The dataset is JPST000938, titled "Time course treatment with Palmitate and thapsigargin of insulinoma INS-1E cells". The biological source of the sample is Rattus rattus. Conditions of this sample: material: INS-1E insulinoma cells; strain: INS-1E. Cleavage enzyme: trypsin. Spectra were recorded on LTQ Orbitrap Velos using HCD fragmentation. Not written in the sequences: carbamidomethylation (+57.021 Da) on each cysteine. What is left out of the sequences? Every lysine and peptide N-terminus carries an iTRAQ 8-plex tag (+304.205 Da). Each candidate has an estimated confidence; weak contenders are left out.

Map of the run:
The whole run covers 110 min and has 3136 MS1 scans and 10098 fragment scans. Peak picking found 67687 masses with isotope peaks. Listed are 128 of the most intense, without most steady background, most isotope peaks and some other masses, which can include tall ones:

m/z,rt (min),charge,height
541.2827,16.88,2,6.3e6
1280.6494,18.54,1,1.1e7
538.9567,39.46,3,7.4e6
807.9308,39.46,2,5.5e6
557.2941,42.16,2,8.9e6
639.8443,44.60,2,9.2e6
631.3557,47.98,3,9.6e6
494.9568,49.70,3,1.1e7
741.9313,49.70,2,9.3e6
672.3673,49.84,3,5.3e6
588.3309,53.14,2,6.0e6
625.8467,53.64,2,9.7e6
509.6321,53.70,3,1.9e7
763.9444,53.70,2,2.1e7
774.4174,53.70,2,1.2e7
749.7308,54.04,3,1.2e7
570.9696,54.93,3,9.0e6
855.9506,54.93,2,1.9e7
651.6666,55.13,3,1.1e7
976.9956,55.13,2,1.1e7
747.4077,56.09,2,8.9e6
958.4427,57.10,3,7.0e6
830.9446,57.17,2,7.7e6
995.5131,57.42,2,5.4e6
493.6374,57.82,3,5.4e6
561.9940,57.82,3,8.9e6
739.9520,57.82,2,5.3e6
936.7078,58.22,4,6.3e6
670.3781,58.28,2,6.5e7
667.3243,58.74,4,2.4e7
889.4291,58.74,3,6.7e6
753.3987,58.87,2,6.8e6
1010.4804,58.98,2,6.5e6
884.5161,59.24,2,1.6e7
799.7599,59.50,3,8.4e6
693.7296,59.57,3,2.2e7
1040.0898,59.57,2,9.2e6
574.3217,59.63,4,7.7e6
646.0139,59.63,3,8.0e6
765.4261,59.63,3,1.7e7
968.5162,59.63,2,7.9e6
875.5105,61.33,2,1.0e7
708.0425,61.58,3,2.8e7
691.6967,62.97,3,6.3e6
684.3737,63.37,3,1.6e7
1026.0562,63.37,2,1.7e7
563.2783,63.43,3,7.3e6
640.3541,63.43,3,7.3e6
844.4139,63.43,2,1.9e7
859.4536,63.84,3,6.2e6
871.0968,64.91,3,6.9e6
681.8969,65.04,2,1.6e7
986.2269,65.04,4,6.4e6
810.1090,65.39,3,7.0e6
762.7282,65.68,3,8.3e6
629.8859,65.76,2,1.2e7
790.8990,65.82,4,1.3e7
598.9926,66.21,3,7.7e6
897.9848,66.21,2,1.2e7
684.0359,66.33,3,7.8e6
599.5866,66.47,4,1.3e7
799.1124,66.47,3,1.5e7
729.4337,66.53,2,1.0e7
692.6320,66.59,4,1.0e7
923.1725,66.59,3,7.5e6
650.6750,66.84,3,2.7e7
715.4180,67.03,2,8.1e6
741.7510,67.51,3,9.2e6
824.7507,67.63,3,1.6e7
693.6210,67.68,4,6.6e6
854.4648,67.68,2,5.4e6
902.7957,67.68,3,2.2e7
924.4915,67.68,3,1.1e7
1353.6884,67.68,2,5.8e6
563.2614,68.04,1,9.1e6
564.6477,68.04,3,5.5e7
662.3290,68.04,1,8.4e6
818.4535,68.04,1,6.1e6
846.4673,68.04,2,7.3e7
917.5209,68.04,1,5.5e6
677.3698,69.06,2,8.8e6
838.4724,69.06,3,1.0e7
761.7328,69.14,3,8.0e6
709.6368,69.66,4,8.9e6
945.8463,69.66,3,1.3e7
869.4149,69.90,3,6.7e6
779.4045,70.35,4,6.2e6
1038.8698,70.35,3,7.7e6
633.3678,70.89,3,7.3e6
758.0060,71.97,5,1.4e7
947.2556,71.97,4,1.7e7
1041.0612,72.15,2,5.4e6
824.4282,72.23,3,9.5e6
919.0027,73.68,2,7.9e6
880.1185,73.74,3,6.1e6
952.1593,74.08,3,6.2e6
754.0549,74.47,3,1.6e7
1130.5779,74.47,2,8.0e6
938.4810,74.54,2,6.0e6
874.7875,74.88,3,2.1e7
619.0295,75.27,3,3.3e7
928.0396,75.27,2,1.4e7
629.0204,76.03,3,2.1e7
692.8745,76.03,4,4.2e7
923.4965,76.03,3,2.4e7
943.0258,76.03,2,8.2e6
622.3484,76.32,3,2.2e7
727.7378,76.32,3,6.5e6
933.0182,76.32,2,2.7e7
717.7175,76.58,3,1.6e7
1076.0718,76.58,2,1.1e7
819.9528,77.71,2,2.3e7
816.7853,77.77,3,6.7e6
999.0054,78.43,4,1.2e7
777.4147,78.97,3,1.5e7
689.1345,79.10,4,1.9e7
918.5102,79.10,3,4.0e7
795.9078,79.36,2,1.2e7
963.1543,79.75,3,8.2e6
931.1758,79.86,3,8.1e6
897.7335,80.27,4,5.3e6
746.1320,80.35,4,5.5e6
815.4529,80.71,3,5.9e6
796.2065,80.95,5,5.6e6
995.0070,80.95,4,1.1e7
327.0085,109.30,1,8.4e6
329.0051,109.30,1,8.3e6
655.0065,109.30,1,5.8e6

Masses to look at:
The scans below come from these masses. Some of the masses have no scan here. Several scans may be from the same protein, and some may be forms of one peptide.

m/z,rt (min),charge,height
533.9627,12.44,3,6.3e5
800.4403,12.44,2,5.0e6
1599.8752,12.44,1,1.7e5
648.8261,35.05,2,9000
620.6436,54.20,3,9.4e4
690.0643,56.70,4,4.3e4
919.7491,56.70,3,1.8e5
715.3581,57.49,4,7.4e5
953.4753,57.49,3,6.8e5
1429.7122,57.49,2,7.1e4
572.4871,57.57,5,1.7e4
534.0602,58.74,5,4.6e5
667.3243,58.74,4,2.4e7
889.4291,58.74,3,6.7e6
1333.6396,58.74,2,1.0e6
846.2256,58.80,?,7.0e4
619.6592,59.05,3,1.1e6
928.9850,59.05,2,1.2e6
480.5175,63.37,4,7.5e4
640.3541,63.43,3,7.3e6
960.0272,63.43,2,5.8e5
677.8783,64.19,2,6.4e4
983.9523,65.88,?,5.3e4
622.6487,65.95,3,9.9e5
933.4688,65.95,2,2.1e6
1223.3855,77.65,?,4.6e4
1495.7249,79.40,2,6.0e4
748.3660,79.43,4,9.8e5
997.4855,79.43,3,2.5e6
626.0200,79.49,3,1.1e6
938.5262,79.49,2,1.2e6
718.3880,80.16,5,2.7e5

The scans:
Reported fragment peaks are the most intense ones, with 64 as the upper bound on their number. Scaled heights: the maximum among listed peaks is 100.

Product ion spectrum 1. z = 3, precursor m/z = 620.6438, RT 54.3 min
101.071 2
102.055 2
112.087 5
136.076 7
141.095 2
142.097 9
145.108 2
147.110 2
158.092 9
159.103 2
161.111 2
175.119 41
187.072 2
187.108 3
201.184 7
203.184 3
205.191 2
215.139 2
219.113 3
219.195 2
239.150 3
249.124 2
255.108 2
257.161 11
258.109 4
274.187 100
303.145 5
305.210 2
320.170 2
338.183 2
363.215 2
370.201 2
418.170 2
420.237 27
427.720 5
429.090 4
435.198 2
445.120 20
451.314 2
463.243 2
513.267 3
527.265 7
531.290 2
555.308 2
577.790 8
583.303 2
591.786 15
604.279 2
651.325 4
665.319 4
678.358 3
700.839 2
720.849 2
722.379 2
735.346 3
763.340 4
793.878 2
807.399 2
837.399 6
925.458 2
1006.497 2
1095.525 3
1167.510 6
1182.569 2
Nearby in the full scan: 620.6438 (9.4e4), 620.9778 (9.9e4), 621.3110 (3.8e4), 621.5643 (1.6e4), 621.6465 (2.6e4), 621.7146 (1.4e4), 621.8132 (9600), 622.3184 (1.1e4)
What each peak is: 175.119 (y1 +R), 274.187 (y2 +V), 531.290 (y5 +AAD), 678.358 (y6 +F), 807.399 (y7 +E), 1006.497 (y9 +AQ), 720.849 (y12++ +YRD), 420.237 (b1 +D), 583.303 (b2 +Y), 370.201 (b3++ +R), 427.720 (b4++ +D), 925.458 (b5 +A), 463.243 (b5++), 527.265 (b6++ +Q), 1182.569 (b7 +E), 591.786 (b7++), 665.319 (b8++ +F), 700.839 (b9++ +A), 793.878 (b11++ +AD), 158.092 (y1-NH3), 257.161 (y2-NH3), 722.379 (b3-NH3), 837.399 (b4-NH3), 555.308 (a2), 187.072 (internal DA), 219.113 (internal FA), 258.109 (internal QE), 320.170 (internal YR), 435.198 (internal YRD), 101.071 (immonium Q), 102.055 (immonium E), 112.087 (immonium R-NH3), 136.076 (immonium Y), 305.210 (cleaved tag)
Peptide: DYRDAQEFAADVR
How sure: near certain

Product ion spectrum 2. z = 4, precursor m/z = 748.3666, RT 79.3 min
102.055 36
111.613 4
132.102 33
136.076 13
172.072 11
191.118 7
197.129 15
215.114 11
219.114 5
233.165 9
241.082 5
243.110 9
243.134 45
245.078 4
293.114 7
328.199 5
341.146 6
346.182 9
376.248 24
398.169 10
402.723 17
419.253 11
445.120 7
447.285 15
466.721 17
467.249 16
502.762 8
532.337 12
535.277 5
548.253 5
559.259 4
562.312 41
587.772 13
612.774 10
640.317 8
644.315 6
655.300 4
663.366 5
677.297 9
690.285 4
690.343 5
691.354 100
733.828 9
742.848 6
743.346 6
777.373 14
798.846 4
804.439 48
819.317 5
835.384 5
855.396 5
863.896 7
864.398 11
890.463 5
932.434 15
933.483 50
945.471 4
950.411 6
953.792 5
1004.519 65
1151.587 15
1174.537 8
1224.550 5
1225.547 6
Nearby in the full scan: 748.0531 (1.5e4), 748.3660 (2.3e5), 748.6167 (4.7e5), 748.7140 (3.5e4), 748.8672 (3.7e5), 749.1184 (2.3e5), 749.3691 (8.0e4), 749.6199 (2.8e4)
What each peak is: 132.102 (y1 +L), 950.411 (y9), 742.848 (y14++), 835.384 (y17++ +GGA), 863.896 (y18++ +G), 376.248 (b1 +A), 447.285 (b2 +A), 562.312 (b3 +D), 691.354 (b4 +E), 804.439 (b5 +L), 933.483 (b6 +E), 1004.519 (b7 +A), 1151.587 (b8 +F), 953.792 (b26+++), 243.134 (y2-H2O), 1225.547 (y11-H2O), 733.828 (y14-H2O++), 663.366 (a4), 172.072 (internal GGG), 191.118 (internal AF-CO), 219.114 (internal AF), 243.110 (internal GGGA), 245.078 (internal DE), 293.114 (internal YE), 398.169 (internal PAGGD), 535.277 (internal PGSRH), 102.055 (immonium E), 136.076 (immonium Y), 743.346 (y14++ M+1), 864.398 (y18++ M+1)
Peptide: AADELEAFLGGGAPGSRHPAGGDYEEL
How sure: near certain

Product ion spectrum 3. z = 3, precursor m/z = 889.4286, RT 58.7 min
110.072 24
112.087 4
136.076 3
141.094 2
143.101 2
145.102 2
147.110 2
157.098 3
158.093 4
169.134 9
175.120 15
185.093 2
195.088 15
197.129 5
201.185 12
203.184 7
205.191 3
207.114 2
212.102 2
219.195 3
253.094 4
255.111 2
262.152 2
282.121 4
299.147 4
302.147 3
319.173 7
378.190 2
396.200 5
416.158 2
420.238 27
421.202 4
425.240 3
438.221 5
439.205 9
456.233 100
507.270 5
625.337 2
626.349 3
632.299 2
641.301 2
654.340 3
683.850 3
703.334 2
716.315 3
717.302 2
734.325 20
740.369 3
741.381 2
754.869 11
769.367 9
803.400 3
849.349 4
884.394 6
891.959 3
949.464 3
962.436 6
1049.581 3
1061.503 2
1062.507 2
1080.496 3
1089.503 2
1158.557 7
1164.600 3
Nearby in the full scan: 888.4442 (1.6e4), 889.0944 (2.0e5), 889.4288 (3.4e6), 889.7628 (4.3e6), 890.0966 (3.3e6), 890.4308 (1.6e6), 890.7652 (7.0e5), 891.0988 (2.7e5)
What each peak is: 175.120 (y1 +R), 262.152 (y2 +S), 319.173 (y3 +G), 456.233 (y4 +H), 734.325 (y6 +YD), 849.349 (y7 +D), 962.436 (y8 +L), 1061.503 (y9 +V), 1158.557 (y10 +P), 891.959 (y16++), 949.464 (y17++ +D), 420.238 (b1 +D), 507.270 (b2 +S), 654.340 (b3 +F), 769.367 (b4 +D), 884.394 (b5 +D), 641.301 (b9++), 754.869 (b11++ +LN), 803.400 (b12++ +P), 158.093 (y1-NH3), 302.147 (y3-NH3), 438.221 (y4-H2O), 439.205 (y4-NH3), 716.315 (y6-H2O), 717.302 (y6-NH3), 632.299 (b9-H2O++), 626.349 (a3), 741.381 (a4), 157.098 (internal PS-CO), 169.134 (internal PV-CO), 185.093 (internal PS), 195.088 (internal HG), 197.129 (internal PV), 212.102 (internal NP), 253.094 (internal DH), 282.121 (internal HGS), 416.158 (internal YDH), 425.240 (internal PVLD), 703.334 (internal PVLDYD), 110.072 (immonium H), 112.087 (immonium R-NH3), 136.076 (immonium Y), 1062.507 (y9 M+1)
Peptide: DSFDDRGPSLNPVLDYDHGSR
How sure: near certain

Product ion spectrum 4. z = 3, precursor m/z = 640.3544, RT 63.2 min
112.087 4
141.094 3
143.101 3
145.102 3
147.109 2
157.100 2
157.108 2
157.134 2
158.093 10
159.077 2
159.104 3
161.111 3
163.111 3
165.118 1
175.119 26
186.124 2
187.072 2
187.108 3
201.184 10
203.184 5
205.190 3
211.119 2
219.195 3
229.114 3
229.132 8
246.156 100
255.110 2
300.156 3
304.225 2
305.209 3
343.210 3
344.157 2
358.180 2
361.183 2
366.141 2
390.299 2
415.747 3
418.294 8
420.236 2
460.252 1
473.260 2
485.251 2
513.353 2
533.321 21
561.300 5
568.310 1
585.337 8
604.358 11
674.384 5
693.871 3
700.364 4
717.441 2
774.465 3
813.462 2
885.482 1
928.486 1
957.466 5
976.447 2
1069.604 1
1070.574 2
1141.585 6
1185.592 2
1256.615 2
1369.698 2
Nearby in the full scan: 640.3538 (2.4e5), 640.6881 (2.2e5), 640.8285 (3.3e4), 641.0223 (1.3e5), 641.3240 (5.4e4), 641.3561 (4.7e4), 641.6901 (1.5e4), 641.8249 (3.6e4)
What each peak is: 175.119 (y1 +R), 246.156 (y2 +A), 361.183 (y3 +D), 460.252 (y4 +V), 561.300 (y5 +T), 674.384 (y6 +L), 415.747 (y7++ +R), 473.260 (y8++ +D), 693.871 (y13++), 418.294 (b1 +L), 533.321 (b2 +D), 604.358 (b3 +A), 717.441 (b4 +L), 774.465 (b5 +G), 157.108 (y1-H2O), 158.093 (y1-NH3), 229.132 (y2-NH3), 344.157 (y3-NH3), 813.462 (y7-NH3), 928.486 (y8-NH3), 1185.592 (y11-NH3), 1369.698 (y13-NH3), 390.299 (a1), 159.077 (internal DA-CO), 187.072 (internal DA), 300.156 (internal DAL), 112.087 (immonium R-NH3), 305.209 (cleaved tag)
Peptide: LDALGAEDRLTVDAR
How sure: near certain

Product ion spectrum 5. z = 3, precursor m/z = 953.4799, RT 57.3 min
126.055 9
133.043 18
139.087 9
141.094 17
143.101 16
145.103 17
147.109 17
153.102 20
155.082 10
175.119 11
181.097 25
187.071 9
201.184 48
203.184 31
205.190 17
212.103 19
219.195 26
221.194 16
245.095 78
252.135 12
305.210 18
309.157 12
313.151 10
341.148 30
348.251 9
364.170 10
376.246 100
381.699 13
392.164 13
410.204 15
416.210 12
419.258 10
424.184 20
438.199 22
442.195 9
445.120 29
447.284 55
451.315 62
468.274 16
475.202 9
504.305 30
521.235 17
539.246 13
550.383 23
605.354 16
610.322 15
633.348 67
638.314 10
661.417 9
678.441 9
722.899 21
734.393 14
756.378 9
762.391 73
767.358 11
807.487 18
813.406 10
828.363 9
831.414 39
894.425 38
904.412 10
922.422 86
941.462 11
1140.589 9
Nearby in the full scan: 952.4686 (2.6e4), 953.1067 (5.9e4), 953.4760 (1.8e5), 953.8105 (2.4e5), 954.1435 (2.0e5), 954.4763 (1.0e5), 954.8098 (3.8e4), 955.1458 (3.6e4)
What each peak is: 451.315 (y1 +K), 550.383 (y2 +V), 678.441 (y3 +Q), 807.487 (y4 +E), 722.899 (y11++), 376.246 (b1 +A), 447.284 (b2 +A), 504.305 (b3 +G), 633.348 (b4 +E), 762.391 (b5 +E), 922.422 (b6 +C), 661.417 (y3-NH3), 904.412 (b6-H2O), 348.251 (a1), 605.354 (a4), 734.393 (a5), 894.425 (a6), 212.103 (internal PGG), 252.135 (internal PPG), 309.157 (internal PPGG), 341.148 (internal PGGE), 392.164 (internal PM[Oxidation]F), 438.199 (internal PPGGE), 442.195 (internal PGGET), 539.246 (internal PPGGET), 133.043 (immonium C(cam)), 305.210 (cleaved tag)
Peptide: AAGEECPM[Oxidation]FTPPGGETVEQVK
How sure: near certain

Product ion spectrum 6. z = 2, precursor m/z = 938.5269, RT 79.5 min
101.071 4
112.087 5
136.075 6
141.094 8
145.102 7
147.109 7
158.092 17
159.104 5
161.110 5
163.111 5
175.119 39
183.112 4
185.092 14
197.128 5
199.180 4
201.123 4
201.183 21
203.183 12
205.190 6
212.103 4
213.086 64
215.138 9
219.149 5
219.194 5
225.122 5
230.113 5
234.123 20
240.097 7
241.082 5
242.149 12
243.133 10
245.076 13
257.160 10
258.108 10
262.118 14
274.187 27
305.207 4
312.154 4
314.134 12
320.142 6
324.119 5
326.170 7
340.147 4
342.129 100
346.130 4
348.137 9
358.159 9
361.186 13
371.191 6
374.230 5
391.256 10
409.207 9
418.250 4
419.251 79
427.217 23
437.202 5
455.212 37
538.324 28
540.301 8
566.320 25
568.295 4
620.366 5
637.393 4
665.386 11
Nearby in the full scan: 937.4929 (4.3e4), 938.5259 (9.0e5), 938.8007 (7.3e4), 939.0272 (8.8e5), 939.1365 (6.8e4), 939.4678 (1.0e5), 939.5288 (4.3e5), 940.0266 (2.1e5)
What each peak is: 175.119 (y1 +R), 274.187 (y2 +V), 419.251 (b1 +N), 566.320 (b2 +F), 665.386 (b3 +V), 158.092 (y1-NH3), 257.160 (y2-NH3), 391.256 (a1), 538.324 (a2), 637.393 (a3), 324.119 (internal PDE-H2O), 326.170 (internal LPD), 340.147 (internal DEI-H2O), 342.129 (internal PDE), 358.159 (internal DEI), 371.191 (internal IQE), 455.212 (internal LPDE), 568.295 (internal PDEII), 101.071 (immonium Q), 112.087 (immonium R-NH3), 305.207 (cleaved tag)
Peptide: NFVLPDEIIQEVR
How sure: very likely

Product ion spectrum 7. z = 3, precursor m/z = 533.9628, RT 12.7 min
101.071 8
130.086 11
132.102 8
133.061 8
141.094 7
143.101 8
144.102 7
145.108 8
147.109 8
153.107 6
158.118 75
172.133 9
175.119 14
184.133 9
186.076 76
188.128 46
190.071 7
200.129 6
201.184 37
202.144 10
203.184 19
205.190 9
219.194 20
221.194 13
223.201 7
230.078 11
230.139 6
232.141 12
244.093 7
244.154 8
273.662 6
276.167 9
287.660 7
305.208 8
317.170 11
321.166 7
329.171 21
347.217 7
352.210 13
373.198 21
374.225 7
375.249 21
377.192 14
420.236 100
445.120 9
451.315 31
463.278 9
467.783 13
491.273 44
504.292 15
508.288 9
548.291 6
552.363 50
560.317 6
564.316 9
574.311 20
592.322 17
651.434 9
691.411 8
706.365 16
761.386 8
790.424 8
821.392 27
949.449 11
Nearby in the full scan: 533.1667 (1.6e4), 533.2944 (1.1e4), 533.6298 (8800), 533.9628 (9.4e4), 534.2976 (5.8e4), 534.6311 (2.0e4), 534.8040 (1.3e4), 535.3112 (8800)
What each peak is: 451.315 (y1 +K), 552.363 (y2 +T), 651.434 (y3 +V), 420.236 (b1 +D), 491.273 (b2 +A), 592.322 (b3 +T), 706.365 (b4 +N), 821.392 (b5 +D), 949.449 (b6 +Q), 574.311 (b3-H2O), 463.278 (a2), 101.071 (immonium Q), 305.208 (cleaved tag)
Peptide: DATNDQVTK
How sure: near certain

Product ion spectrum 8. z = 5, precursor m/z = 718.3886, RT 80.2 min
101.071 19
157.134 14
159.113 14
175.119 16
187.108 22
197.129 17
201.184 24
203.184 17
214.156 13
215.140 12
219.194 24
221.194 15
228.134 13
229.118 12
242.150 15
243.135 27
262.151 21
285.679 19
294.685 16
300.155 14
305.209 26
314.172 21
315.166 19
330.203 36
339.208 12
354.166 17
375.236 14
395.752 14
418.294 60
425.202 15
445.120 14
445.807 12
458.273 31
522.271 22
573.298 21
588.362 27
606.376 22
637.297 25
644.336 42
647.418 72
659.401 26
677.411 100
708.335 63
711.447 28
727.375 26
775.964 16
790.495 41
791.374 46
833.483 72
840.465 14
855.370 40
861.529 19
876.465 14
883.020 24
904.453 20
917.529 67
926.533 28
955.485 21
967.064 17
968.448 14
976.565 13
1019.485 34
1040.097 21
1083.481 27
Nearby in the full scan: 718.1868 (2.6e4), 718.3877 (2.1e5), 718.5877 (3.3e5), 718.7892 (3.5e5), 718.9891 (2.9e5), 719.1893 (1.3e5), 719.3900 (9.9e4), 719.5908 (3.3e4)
What each peak is: 175.119 (y1 +R), 262.151 (y2 +S), 375.236 (y3 +L), 522.271 (y4 +M[Oxidation]), 637.297 (y5 +D), 708.335 (y6 +A), 855.370 (y7 +M[Oxidation]), 968.448 (y8 +I), 1083.481 (y9 +D), 1019.485 (y18++), 418.294 (b1 +L), 606.376 (b3 +TS), 677.411 (b4 +A), 790.495 (b5 +I), 861.529 (b6 +A), 647.418 (b7++ +K), 711.447 (b8++ +Q), 775.964 (b9++ +E), 833.483 (b10++ +D), 883.020 (b11++ +V), 926.533 (b12++ +S), 1040.097 (b14++ +VQ), 458.273 (y4-CH4SO), 573.298 (y5-CH4SO), 644.336 (y6-CH4SO), 791.374 (y7-CH4SO), 904.453 (y8-CH4SO), 588.362 (b3-H2O), 659.401 (b4-H2O), 917.529 (b12-H2O++), 967.064 (b13-H2O++), 159.113 (internal VS-CO), 187.108 (internal VS), 214.156 (internal QL-CO), 215.140 (internal LE-CO), 228.134 (internal VQ), 229.118 (internal LD), 242.150 (internal QL), 243.135 (internal LE), 300.155 (internal ALD), 314.172 (internal LEA), 315.166 (internal SVQ), 101.071 (immonium Q), 305.209 (cleaved tag)
Peptide: LTSAIAKQEDVSVQLEALDIM[Oxidation]ADM[Oxidation]LSR
How sure: near certain

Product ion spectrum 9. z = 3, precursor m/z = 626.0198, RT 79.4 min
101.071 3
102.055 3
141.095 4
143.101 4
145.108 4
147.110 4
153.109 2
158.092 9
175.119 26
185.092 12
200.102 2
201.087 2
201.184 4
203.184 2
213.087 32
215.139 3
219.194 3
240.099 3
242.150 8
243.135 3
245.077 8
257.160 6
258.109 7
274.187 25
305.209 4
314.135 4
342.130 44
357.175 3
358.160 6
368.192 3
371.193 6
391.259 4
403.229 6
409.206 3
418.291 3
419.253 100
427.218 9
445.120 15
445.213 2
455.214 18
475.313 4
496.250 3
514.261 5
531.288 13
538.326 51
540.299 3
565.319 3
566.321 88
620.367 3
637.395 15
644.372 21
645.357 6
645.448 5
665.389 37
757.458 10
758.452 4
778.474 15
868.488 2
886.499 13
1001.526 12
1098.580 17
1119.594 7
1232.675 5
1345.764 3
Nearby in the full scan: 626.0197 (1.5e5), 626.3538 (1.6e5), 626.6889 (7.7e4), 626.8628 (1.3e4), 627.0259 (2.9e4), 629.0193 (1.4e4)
The same neutral mass as scan 6, in a different charge state and at about the same time. Recurring here: that scan's b1, b2, b3, y1 and y2.
What each peak is: 175.119 (y1 +R), 274.187 (y2 +V), 403.229 (y3 +E), 531.288 (y4 +Q), 644.372 (y5 +I), 757.458 (y6 +I), 886.499 (y7 +E), 1001.526 (y8 +D), 1098.580 (y9 +P), 419.253 (b1 +N), 566.321 (b2 +F), 665.389 (b3 +V), 778.474 (b4 +L), 1119.594 (b7 +PDE), 1232.675 (b8 +I), 1345.764 (b9 +I), 158.092 (y1-NH3), 257.160 (y2-NH3), 514.261 (y4-NH3), 868.488 (y7-H2O), 391.259 (a1), 538.326 (a2), 637.395 (a3), 185.092 (internal PD-CO), 213.087 (internal PD), 215.139 (internal EI-CO), 240.099 (internal QE-H2O), 242.150 (internal IQ), 243.135 (internal EI), 245.077 (internal DE), 258.109 (internal QE), 342.130 (internal PDE), 357.175 (internal QEV), 358.160 (internal DEI), 371.193 (internal IQE), 455.214 (internal LPDE), 101.071 (immonium Q), 102.055 (immonium E), 305.209 (cleaved tag), 758.452 (y6 M+1)
Peptide: NFVLPDEIIQEVR
How sure: near certain

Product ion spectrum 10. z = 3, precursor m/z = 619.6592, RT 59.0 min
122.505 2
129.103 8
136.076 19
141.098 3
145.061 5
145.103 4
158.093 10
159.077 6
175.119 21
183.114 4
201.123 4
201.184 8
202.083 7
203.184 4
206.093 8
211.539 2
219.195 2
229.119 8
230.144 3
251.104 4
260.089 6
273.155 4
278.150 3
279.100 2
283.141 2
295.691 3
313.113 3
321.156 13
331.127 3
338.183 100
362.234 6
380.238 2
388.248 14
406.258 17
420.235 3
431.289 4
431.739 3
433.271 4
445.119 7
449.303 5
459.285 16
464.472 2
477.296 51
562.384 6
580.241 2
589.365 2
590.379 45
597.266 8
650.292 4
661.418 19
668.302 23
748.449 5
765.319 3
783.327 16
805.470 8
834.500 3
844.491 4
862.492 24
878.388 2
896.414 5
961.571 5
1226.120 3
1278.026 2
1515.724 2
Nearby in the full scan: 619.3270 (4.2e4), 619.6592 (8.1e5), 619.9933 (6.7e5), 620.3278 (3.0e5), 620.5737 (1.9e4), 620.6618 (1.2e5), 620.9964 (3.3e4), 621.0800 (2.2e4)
What each peak is: 175.119 (y1 +R), 338.183 (y2 +Y), 597.266 (y5 +SGD), 668.302 (y6 +A), 783.327 (y7 +D), 896.414 (y8 +L), 406.258 (b1 +T), 477.296 (b2 +A), 590.379 (b3 +L), 661.418 (b4 +A), 748.449 (b5 +S), 805.470 (b6 +G), 862.492 (b7 +G), 961.571 (b8 +V), 158.093 (y1-NH3), 321.156 (y2-NH3), 580.241 (y5-NH3), 650.292 (y6-H2O), 765.319 (y7-H2O), 878.388 (y8-H2O), 459.285 (b2-H2O), 844.491 (b7-H2O), 449.303 (a2), 562.384 (a3), 834.500 (a7), 145.061 (internal SG), 159.077 (internal AS), 201.123 (internal LD-CO), 202.083 (internal SGG), 229.119 (internal LD), 251.104 (internal DY-CO), 260.089 (internal SGD), 279.100 (internal DY), 331.127 (internal DASG), 136.076 (immonium Y)
Peptide: TALASGGVLDASGDYR
How sure: near certain

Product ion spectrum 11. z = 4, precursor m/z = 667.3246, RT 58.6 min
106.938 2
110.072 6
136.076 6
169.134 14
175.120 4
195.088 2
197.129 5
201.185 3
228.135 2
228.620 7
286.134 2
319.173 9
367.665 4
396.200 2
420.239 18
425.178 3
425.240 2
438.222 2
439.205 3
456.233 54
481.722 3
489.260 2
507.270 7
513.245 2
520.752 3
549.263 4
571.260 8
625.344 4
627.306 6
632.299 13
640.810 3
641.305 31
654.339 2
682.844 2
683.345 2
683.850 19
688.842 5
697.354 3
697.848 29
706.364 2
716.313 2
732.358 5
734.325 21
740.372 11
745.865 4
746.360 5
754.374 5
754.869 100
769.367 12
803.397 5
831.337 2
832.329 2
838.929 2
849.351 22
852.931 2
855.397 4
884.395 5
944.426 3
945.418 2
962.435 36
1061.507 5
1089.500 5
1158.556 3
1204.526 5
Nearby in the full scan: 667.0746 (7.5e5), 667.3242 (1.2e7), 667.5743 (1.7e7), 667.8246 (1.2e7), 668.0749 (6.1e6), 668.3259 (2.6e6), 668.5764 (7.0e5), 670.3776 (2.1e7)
Same neutral mass as scan 3, in a different charge state and at about the same time. Shared peaks include scan 3's y1, y3, y4, y6, y7, y8, y9 and y10.
What each peak is: 175.120 (y1 +R), 319.173 (y3 +GS), 456.233 (y4 +H), 228.620 (y4++), 571.260 (y5 +D), 286.134 (y5++), 734.325 (y6 +Y), 367.665 (y6++), 849.351 (y7 +D), 425.178 (y7++), 962.435 (y8 +L), 481.722 (y8++), 1061.507 (y9 +V), 1158.556 (y10 +P), 420.239 (b1 +D), 507.270 (b2 +S), 654.339 (b3 +F), 769.367 (b4 +D), 884.395 (b5 +D), 520.752 (b6++ +R), 549.263 (b7++ +G), 641.305 (b9++ +PS), 697.848 (b10++ +L), 754.869 (b11++ +N), 803.397 (b12++ +P), 852.931 (b13++ +V), 438.222 (y4-H2O), 439.205 (y4-NH3), 716.313 (y6-H2O), 831.337 (y7-H2O), 832.329 (y7-NH3), 944.426 (y8-H2O), 945.418 (y8-NH3), 489.260 (b2-H2O), 632.299 (b9-H2O++), 688.842 (b10-H2O++), 745.865 (b11-H2O++), 746.360 (b11-NH3++), 169.134 (internal PV-CO), 195.088 (internal HG), 197.129 (internal PV), 228.135 (internal LN), 425.240 (internal PVLD), 110.072 (immonium H), 136.076 (immonium Y)
Peptide: DSFDDRGPSLNPVLDYDHGSR
How sure: near certain

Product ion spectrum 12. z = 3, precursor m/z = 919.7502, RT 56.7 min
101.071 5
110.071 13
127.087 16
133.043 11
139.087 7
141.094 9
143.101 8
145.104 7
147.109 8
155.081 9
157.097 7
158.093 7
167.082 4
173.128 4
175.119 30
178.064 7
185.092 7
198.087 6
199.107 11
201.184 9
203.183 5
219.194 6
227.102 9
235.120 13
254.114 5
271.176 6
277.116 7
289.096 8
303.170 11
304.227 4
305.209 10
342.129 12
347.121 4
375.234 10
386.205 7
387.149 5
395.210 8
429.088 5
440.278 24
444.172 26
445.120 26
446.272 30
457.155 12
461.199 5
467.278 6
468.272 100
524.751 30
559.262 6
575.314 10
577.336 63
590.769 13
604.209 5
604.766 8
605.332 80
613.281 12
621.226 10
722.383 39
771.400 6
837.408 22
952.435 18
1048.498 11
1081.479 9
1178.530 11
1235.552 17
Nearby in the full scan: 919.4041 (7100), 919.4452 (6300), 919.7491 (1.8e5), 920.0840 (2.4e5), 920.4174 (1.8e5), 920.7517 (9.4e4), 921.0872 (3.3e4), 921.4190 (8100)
What each peak is: 175.119 (y1 +R), 375.234 (y3 +SL), 446.272 (y4 +A), 575.314 (y5 +E), 722.383 (y6 +F), 837.408 (y7 +D), 952.435 (y8 +D), 1081.479 (y9 +E), 1178.530 (y10 +P), 1235.552 (y11 +G), 468.272 (b1 +Y), 605.332 (b2 +H), 303.170 (b2++), 395.210 (b4++ +PS), 1048.498 (b7 +SGD), 524.751 (b7++), 604.766 (b8++ +C), 158.093 (y1-NH3), 271.176 (y2-NH3), 771.400 (b4-H2O), 386.205 (b4-H2O++), 440.278 (a1), 577.336 (a2), 127.087 (internal GP-CO), 155.081 (internal GP), 157.097 (internal VG), 167.082 (internal PS-H2O), 185.092 (internal PS), 199.107 (internal PE-CO), 227.102 (internal PE), 235.120 (internal HP), 277.116 (internal FE), 289.096 (internal CQ), 342.129 (internal PED), 347.121 (internal SSGD), 444.172 (internal PSSGD), 457.155 (internal PEDD), 604.209 (internal PSSGDC), 101.071 (immonium Q), 110.071 (immonium H), 133.043 (immonium C(cam)), 305.209 (cleaved tag)
Peptide: YHPSSGDCQSVGPEDDFEASLR
How sure: near certain

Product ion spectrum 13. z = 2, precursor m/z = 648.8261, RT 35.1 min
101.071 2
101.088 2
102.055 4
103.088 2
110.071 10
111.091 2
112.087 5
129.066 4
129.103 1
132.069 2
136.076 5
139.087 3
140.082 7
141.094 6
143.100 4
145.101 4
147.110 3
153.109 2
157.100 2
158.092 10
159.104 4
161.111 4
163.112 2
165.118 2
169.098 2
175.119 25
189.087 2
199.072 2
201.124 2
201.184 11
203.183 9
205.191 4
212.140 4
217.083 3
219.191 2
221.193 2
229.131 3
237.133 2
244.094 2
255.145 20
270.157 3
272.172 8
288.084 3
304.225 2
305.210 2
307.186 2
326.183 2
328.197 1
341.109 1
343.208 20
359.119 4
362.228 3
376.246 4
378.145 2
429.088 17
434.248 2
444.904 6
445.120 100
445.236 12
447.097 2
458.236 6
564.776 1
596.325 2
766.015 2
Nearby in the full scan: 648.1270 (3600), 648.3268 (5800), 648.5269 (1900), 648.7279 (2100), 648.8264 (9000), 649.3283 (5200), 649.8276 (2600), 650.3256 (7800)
What each peak is: nothing assigned
Peptide: unknown

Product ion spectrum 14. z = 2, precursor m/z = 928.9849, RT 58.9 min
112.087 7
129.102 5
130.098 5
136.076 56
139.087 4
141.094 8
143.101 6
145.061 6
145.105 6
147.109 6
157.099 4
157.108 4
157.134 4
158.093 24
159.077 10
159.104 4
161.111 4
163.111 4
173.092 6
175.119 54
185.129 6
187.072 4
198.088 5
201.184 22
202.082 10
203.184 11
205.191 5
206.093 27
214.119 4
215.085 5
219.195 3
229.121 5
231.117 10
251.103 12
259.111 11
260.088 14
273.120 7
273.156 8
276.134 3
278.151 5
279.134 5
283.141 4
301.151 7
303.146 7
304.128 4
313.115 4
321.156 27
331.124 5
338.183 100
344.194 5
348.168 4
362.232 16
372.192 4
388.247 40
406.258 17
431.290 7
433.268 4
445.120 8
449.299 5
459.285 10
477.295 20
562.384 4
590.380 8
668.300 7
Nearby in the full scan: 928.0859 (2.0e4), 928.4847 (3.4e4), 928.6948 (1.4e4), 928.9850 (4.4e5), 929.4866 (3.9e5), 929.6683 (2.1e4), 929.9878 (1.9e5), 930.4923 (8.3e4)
The same neutral mass as scan 10, in a different charge state and at about the same time. The peaks in common include scan 10's b1, b2, b3, y1, y2 and y6.
What each peak is: 175.119 (y1 +R), 338.183 (y2 +Y), 668.300 (y6), 406.258 (b1 +T), 477.295 (b2 +A), 590.380 (b3 +L), 157.108 (y1-H2O), 158.093 (y1-NH3), 321.156 (y2-NH3), 459.285 (b2-H2O), 449.299 (a2), 562.384 (a3), 129.102 (internal GV-CO), 145.061 (internal SG), 157.099 (internal GV), 157.134 (internal AL-CO), 159.077 (internal AS), 185.129 (internal AL), 187.072 (internal DA), 202.082 (internal SGG), 214.119 (internal GGV), 229.121 (internal LD), 260.088 (internal SGD), 273.120 (internal ASGG), 301.151 (internal SGGV), 331.124 (internal DASG), 112.087 (immonium R-NH3), 136.076 (immonium Y)
Peptide: TALASGGVLDASGDYR
How sure: very likely

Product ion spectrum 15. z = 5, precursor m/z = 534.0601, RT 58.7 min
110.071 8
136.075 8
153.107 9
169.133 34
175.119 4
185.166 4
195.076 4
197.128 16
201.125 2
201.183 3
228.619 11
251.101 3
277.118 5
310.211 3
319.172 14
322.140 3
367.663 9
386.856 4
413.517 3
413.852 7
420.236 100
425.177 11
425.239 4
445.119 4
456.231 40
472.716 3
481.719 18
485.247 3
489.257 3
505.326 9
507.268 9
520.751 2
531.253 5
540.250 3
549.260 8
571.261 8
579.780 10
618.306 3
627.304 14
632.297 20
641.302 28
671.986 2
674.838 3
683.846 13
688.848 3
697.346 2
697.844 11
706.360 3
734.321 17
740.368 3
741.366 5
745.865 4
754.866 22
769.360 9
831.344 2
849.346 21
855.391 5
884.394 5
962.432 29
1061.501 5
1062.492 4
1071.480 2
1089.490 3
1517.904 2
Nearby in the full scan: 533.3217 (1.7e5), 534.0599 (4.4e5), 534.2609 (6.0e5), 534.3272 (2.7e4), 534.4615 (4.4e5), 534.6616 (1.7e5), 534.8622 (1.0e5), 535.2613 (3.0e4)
Same neutral mass as scan 3, at another charge and at about the same time. Recurring here: scan 3's b11++, y1, y3, y4, y6, y7, y8 and y9.
What each peak is: 175.119 (y1 +R), 319.172 (y3 +GS), 456.231 (y4 +H), 228.619 (y4++), 571.261 (y5 +D), 734.321 (y6 +Y), 367.663 (y6++), 849.346 (y7 +D), 425.177 (y7++), 962.432 (y8 +L), 481.719 (y8++), 1061.501 (y9 +V), 531.253 (y9++), 579.780 (y10++ +P), 386.856 (y10+++), 420.236 (b1 +D), 507.268 (b2 +S), 769.360 (b4 +FD), 884.394 (b5 +D), 520.751 (b6++ +R), 549.260 (b7++ +G), 641.302 (b9++ +PS), 697.844 (b10++ +L), 754.866 (b11++ +N), 831.344 (y7-H2O), 472.716 (y8-H2O++), 489.257 (b2-H2O), 540.250 (b7-H2O++), 632.297 (b9-H2O++), 745.865 (b11-H2O++), 741.366 (a4), 169.133 (internal PV-CO), 197.128 (internal PV), 201.125 (internal SL), 310.211 (internal PVL), 425.239 (internal PVLD), 110.071 (immonium H), 136.075 (immonium Y), 1062.492 (y9 M+1)
Peptide: DSFDDRGPSLNPVLDYDHGSR
How sure: near certain

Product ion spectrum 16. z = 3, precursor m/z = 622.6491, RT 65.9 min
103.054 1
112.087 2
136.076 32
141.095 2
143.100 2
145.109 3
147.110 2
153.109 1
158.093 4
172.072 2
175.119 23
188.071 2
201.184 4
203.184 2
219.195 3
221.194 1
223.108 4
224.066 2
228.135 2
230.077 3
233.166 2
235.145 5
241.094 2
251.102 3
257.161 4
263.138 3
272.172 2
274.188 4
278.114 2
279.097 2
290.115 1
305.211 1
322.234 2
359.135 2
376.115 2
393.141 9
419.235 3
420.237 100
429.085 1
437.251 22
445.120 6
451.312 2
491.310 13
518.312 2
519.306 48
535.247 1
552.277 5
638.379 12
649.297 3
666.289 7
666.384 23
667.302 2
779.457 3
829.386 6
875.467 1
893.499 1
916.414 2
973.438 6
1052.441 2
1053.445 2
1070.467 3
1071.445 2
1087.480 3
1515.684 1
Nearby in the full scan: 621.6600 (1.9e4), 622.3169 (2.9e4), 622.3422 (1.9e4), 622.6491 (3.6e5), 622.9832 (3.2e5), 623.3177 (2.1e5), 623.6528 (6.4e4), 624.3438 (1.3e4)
What each peak is: 175.119 (y1 +R), 274.188 (y2 +V), 437.251 (y3 +Y), 552.277 (y4 +D), 829.386 (y6 +YN), 916.414 (y7 +S), 973.438 (y8 +G), 1087.480 (y9 +N), 420.237 (b1 +D), 519.306 (b2 +V), 666.384 (b3 +F), 779.457 (b4 +L), 893.499 (b5 +N), 158.093 (y1-NH3), 257.161 (y2-NH3), 419.235 (y3-H2O), 535.247 (y4-NH3), 649.297 (y5-NH3), 1070.467 (y9-NH3), 491.310 (a2), 638.379 (a3), 172.072 (internal NG), 223.108 (internal SY-CO), 228.135 (internal LN), 230.077 (internal ND), 235.145 (internal YV-CO), 251.102 (internal SY), 263.138 (internal YV), 278.114 (internal YN), 279.097 (internal DY), 393.141 (internal YND), 112.087 (immonium R-NH3), 136.076 (immonium Y), 305.211 (cleaved tag)
Peptide: DVFLNGSYNDYVR
How sure: near certain

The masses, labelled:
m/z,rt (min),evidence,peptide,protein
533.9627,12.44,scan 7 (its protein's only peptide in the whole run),DATNDQVTK,Idh1 (rests on one peptide)
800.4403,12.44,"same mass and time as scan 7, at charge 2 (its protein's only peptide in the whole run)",DATNDQVTK,Idh1 (rests on one peptide)
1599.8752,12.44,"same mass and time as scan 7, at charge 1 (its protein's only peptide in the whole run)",DATNDQVTK,Idh1 (rests on one peptide)
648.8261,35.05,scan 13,unassigned,-
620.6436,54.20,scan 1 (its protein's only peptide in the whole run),DYRDAQEFAADVR,Brd2 (rests on one peptide)
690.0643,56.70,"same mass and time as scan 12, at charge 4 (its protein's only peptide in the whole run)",YHPSSGDCQSVGPEDDFEASLR,Ap1ar (rests on one peptide)
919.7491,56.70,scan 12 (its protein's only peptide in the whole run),YHPSSGDCQSVGPEDDFEASLR,Ap1ar (rests on one peptide)
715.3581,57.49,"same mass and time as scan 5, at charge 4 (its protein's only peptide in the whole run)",AAGEECPM[Oxidation]FTPPGGETVEQVK,Tigar (rests on one peptide)
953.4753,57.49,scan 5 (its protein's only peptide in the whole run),AAGEECPM[Oxidation]FTPPGGETVEQVK,Tigar (rests on one peptide)
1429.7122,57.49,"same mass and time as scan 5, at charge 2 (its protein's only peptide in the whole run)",AAGEECPM[Oxidation]FTPPGGETVEQVK,Tigar (rests on one peptide)
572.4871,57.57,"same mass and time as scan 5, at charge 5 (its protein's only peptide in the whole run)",AAGEECPM[Oxidation]FTPPGGETVEQVK,Tigar (rests on one peptide)
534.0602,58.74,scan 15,DSFDDRGPSLNPVLDYDHGSR,Matr3
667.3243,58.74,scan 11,DSFDDRGPSLNPVLDYDHGSR,Matr3
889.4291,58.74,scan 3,DSFDDRGPSLNPVLDYDHGSR,Matr3
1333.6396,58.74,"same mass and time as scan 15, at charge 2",DSFDDRGPSLNPVLDYDHGSR,Matr3
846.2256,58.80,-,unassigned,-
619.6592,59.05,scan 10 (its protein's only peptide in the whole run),TALASGGVLDASGDYR,B4gat1 (rests on one peptide)
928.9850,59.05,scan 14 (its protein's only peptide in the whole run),TALASGGVLDASGDYR,B4gat1 (rests on one peptide)
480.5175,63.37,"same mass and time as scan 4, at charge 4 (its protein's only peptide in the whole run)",LDALGAEDRLTVDAR,Nudt5 (rests on one peptide)
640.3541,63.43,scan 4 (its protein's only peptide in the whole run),LDALGAEDRLTVDAR,Nudt5 (rests on one peptide)
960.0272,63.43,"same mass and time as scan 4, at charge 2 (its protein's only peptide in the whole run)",LDALGAEDRLTVDAR,Nudt5 (rests on one peptide)
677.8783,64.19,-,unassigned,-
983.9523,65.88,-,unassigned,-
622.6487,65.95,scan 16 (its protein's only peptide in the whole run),DVFLNGSYNDYVR,Ythdc1 (rests on one peptide)
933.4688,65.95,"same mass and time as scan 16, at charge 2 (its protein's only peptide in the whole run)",DVFLNGSYNDYVR,Ythdc1 (rests on one peptide)
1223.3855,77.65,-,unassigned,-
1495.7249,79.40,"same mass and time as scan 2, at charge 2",AADELEAFLGGGAPGSRHPAGGDYEEL,Rabl6
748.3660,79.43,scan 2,AADELEAFLGGGAPGSRHPAGGDYEEL,Rabl6
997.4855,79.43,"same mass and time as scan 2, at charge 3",AADELEAFLGGGAPGSRHPAGGDYEEL,Rabl6
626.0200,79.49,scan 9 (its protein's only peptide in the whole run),NFVLPDEIIQEVR,Mrgbp (rests on one peptide)
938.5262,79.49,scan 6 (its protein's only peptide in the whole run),NFVLPDEIIQEVR,Mrgbp (rests on one peptide)
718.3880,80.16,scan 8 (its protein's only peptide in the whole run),LTSAIAKQEDVSVQLEALDIM[Oxidation]ADM[Oxidation]LSR,Cand1 (rests on one peptide)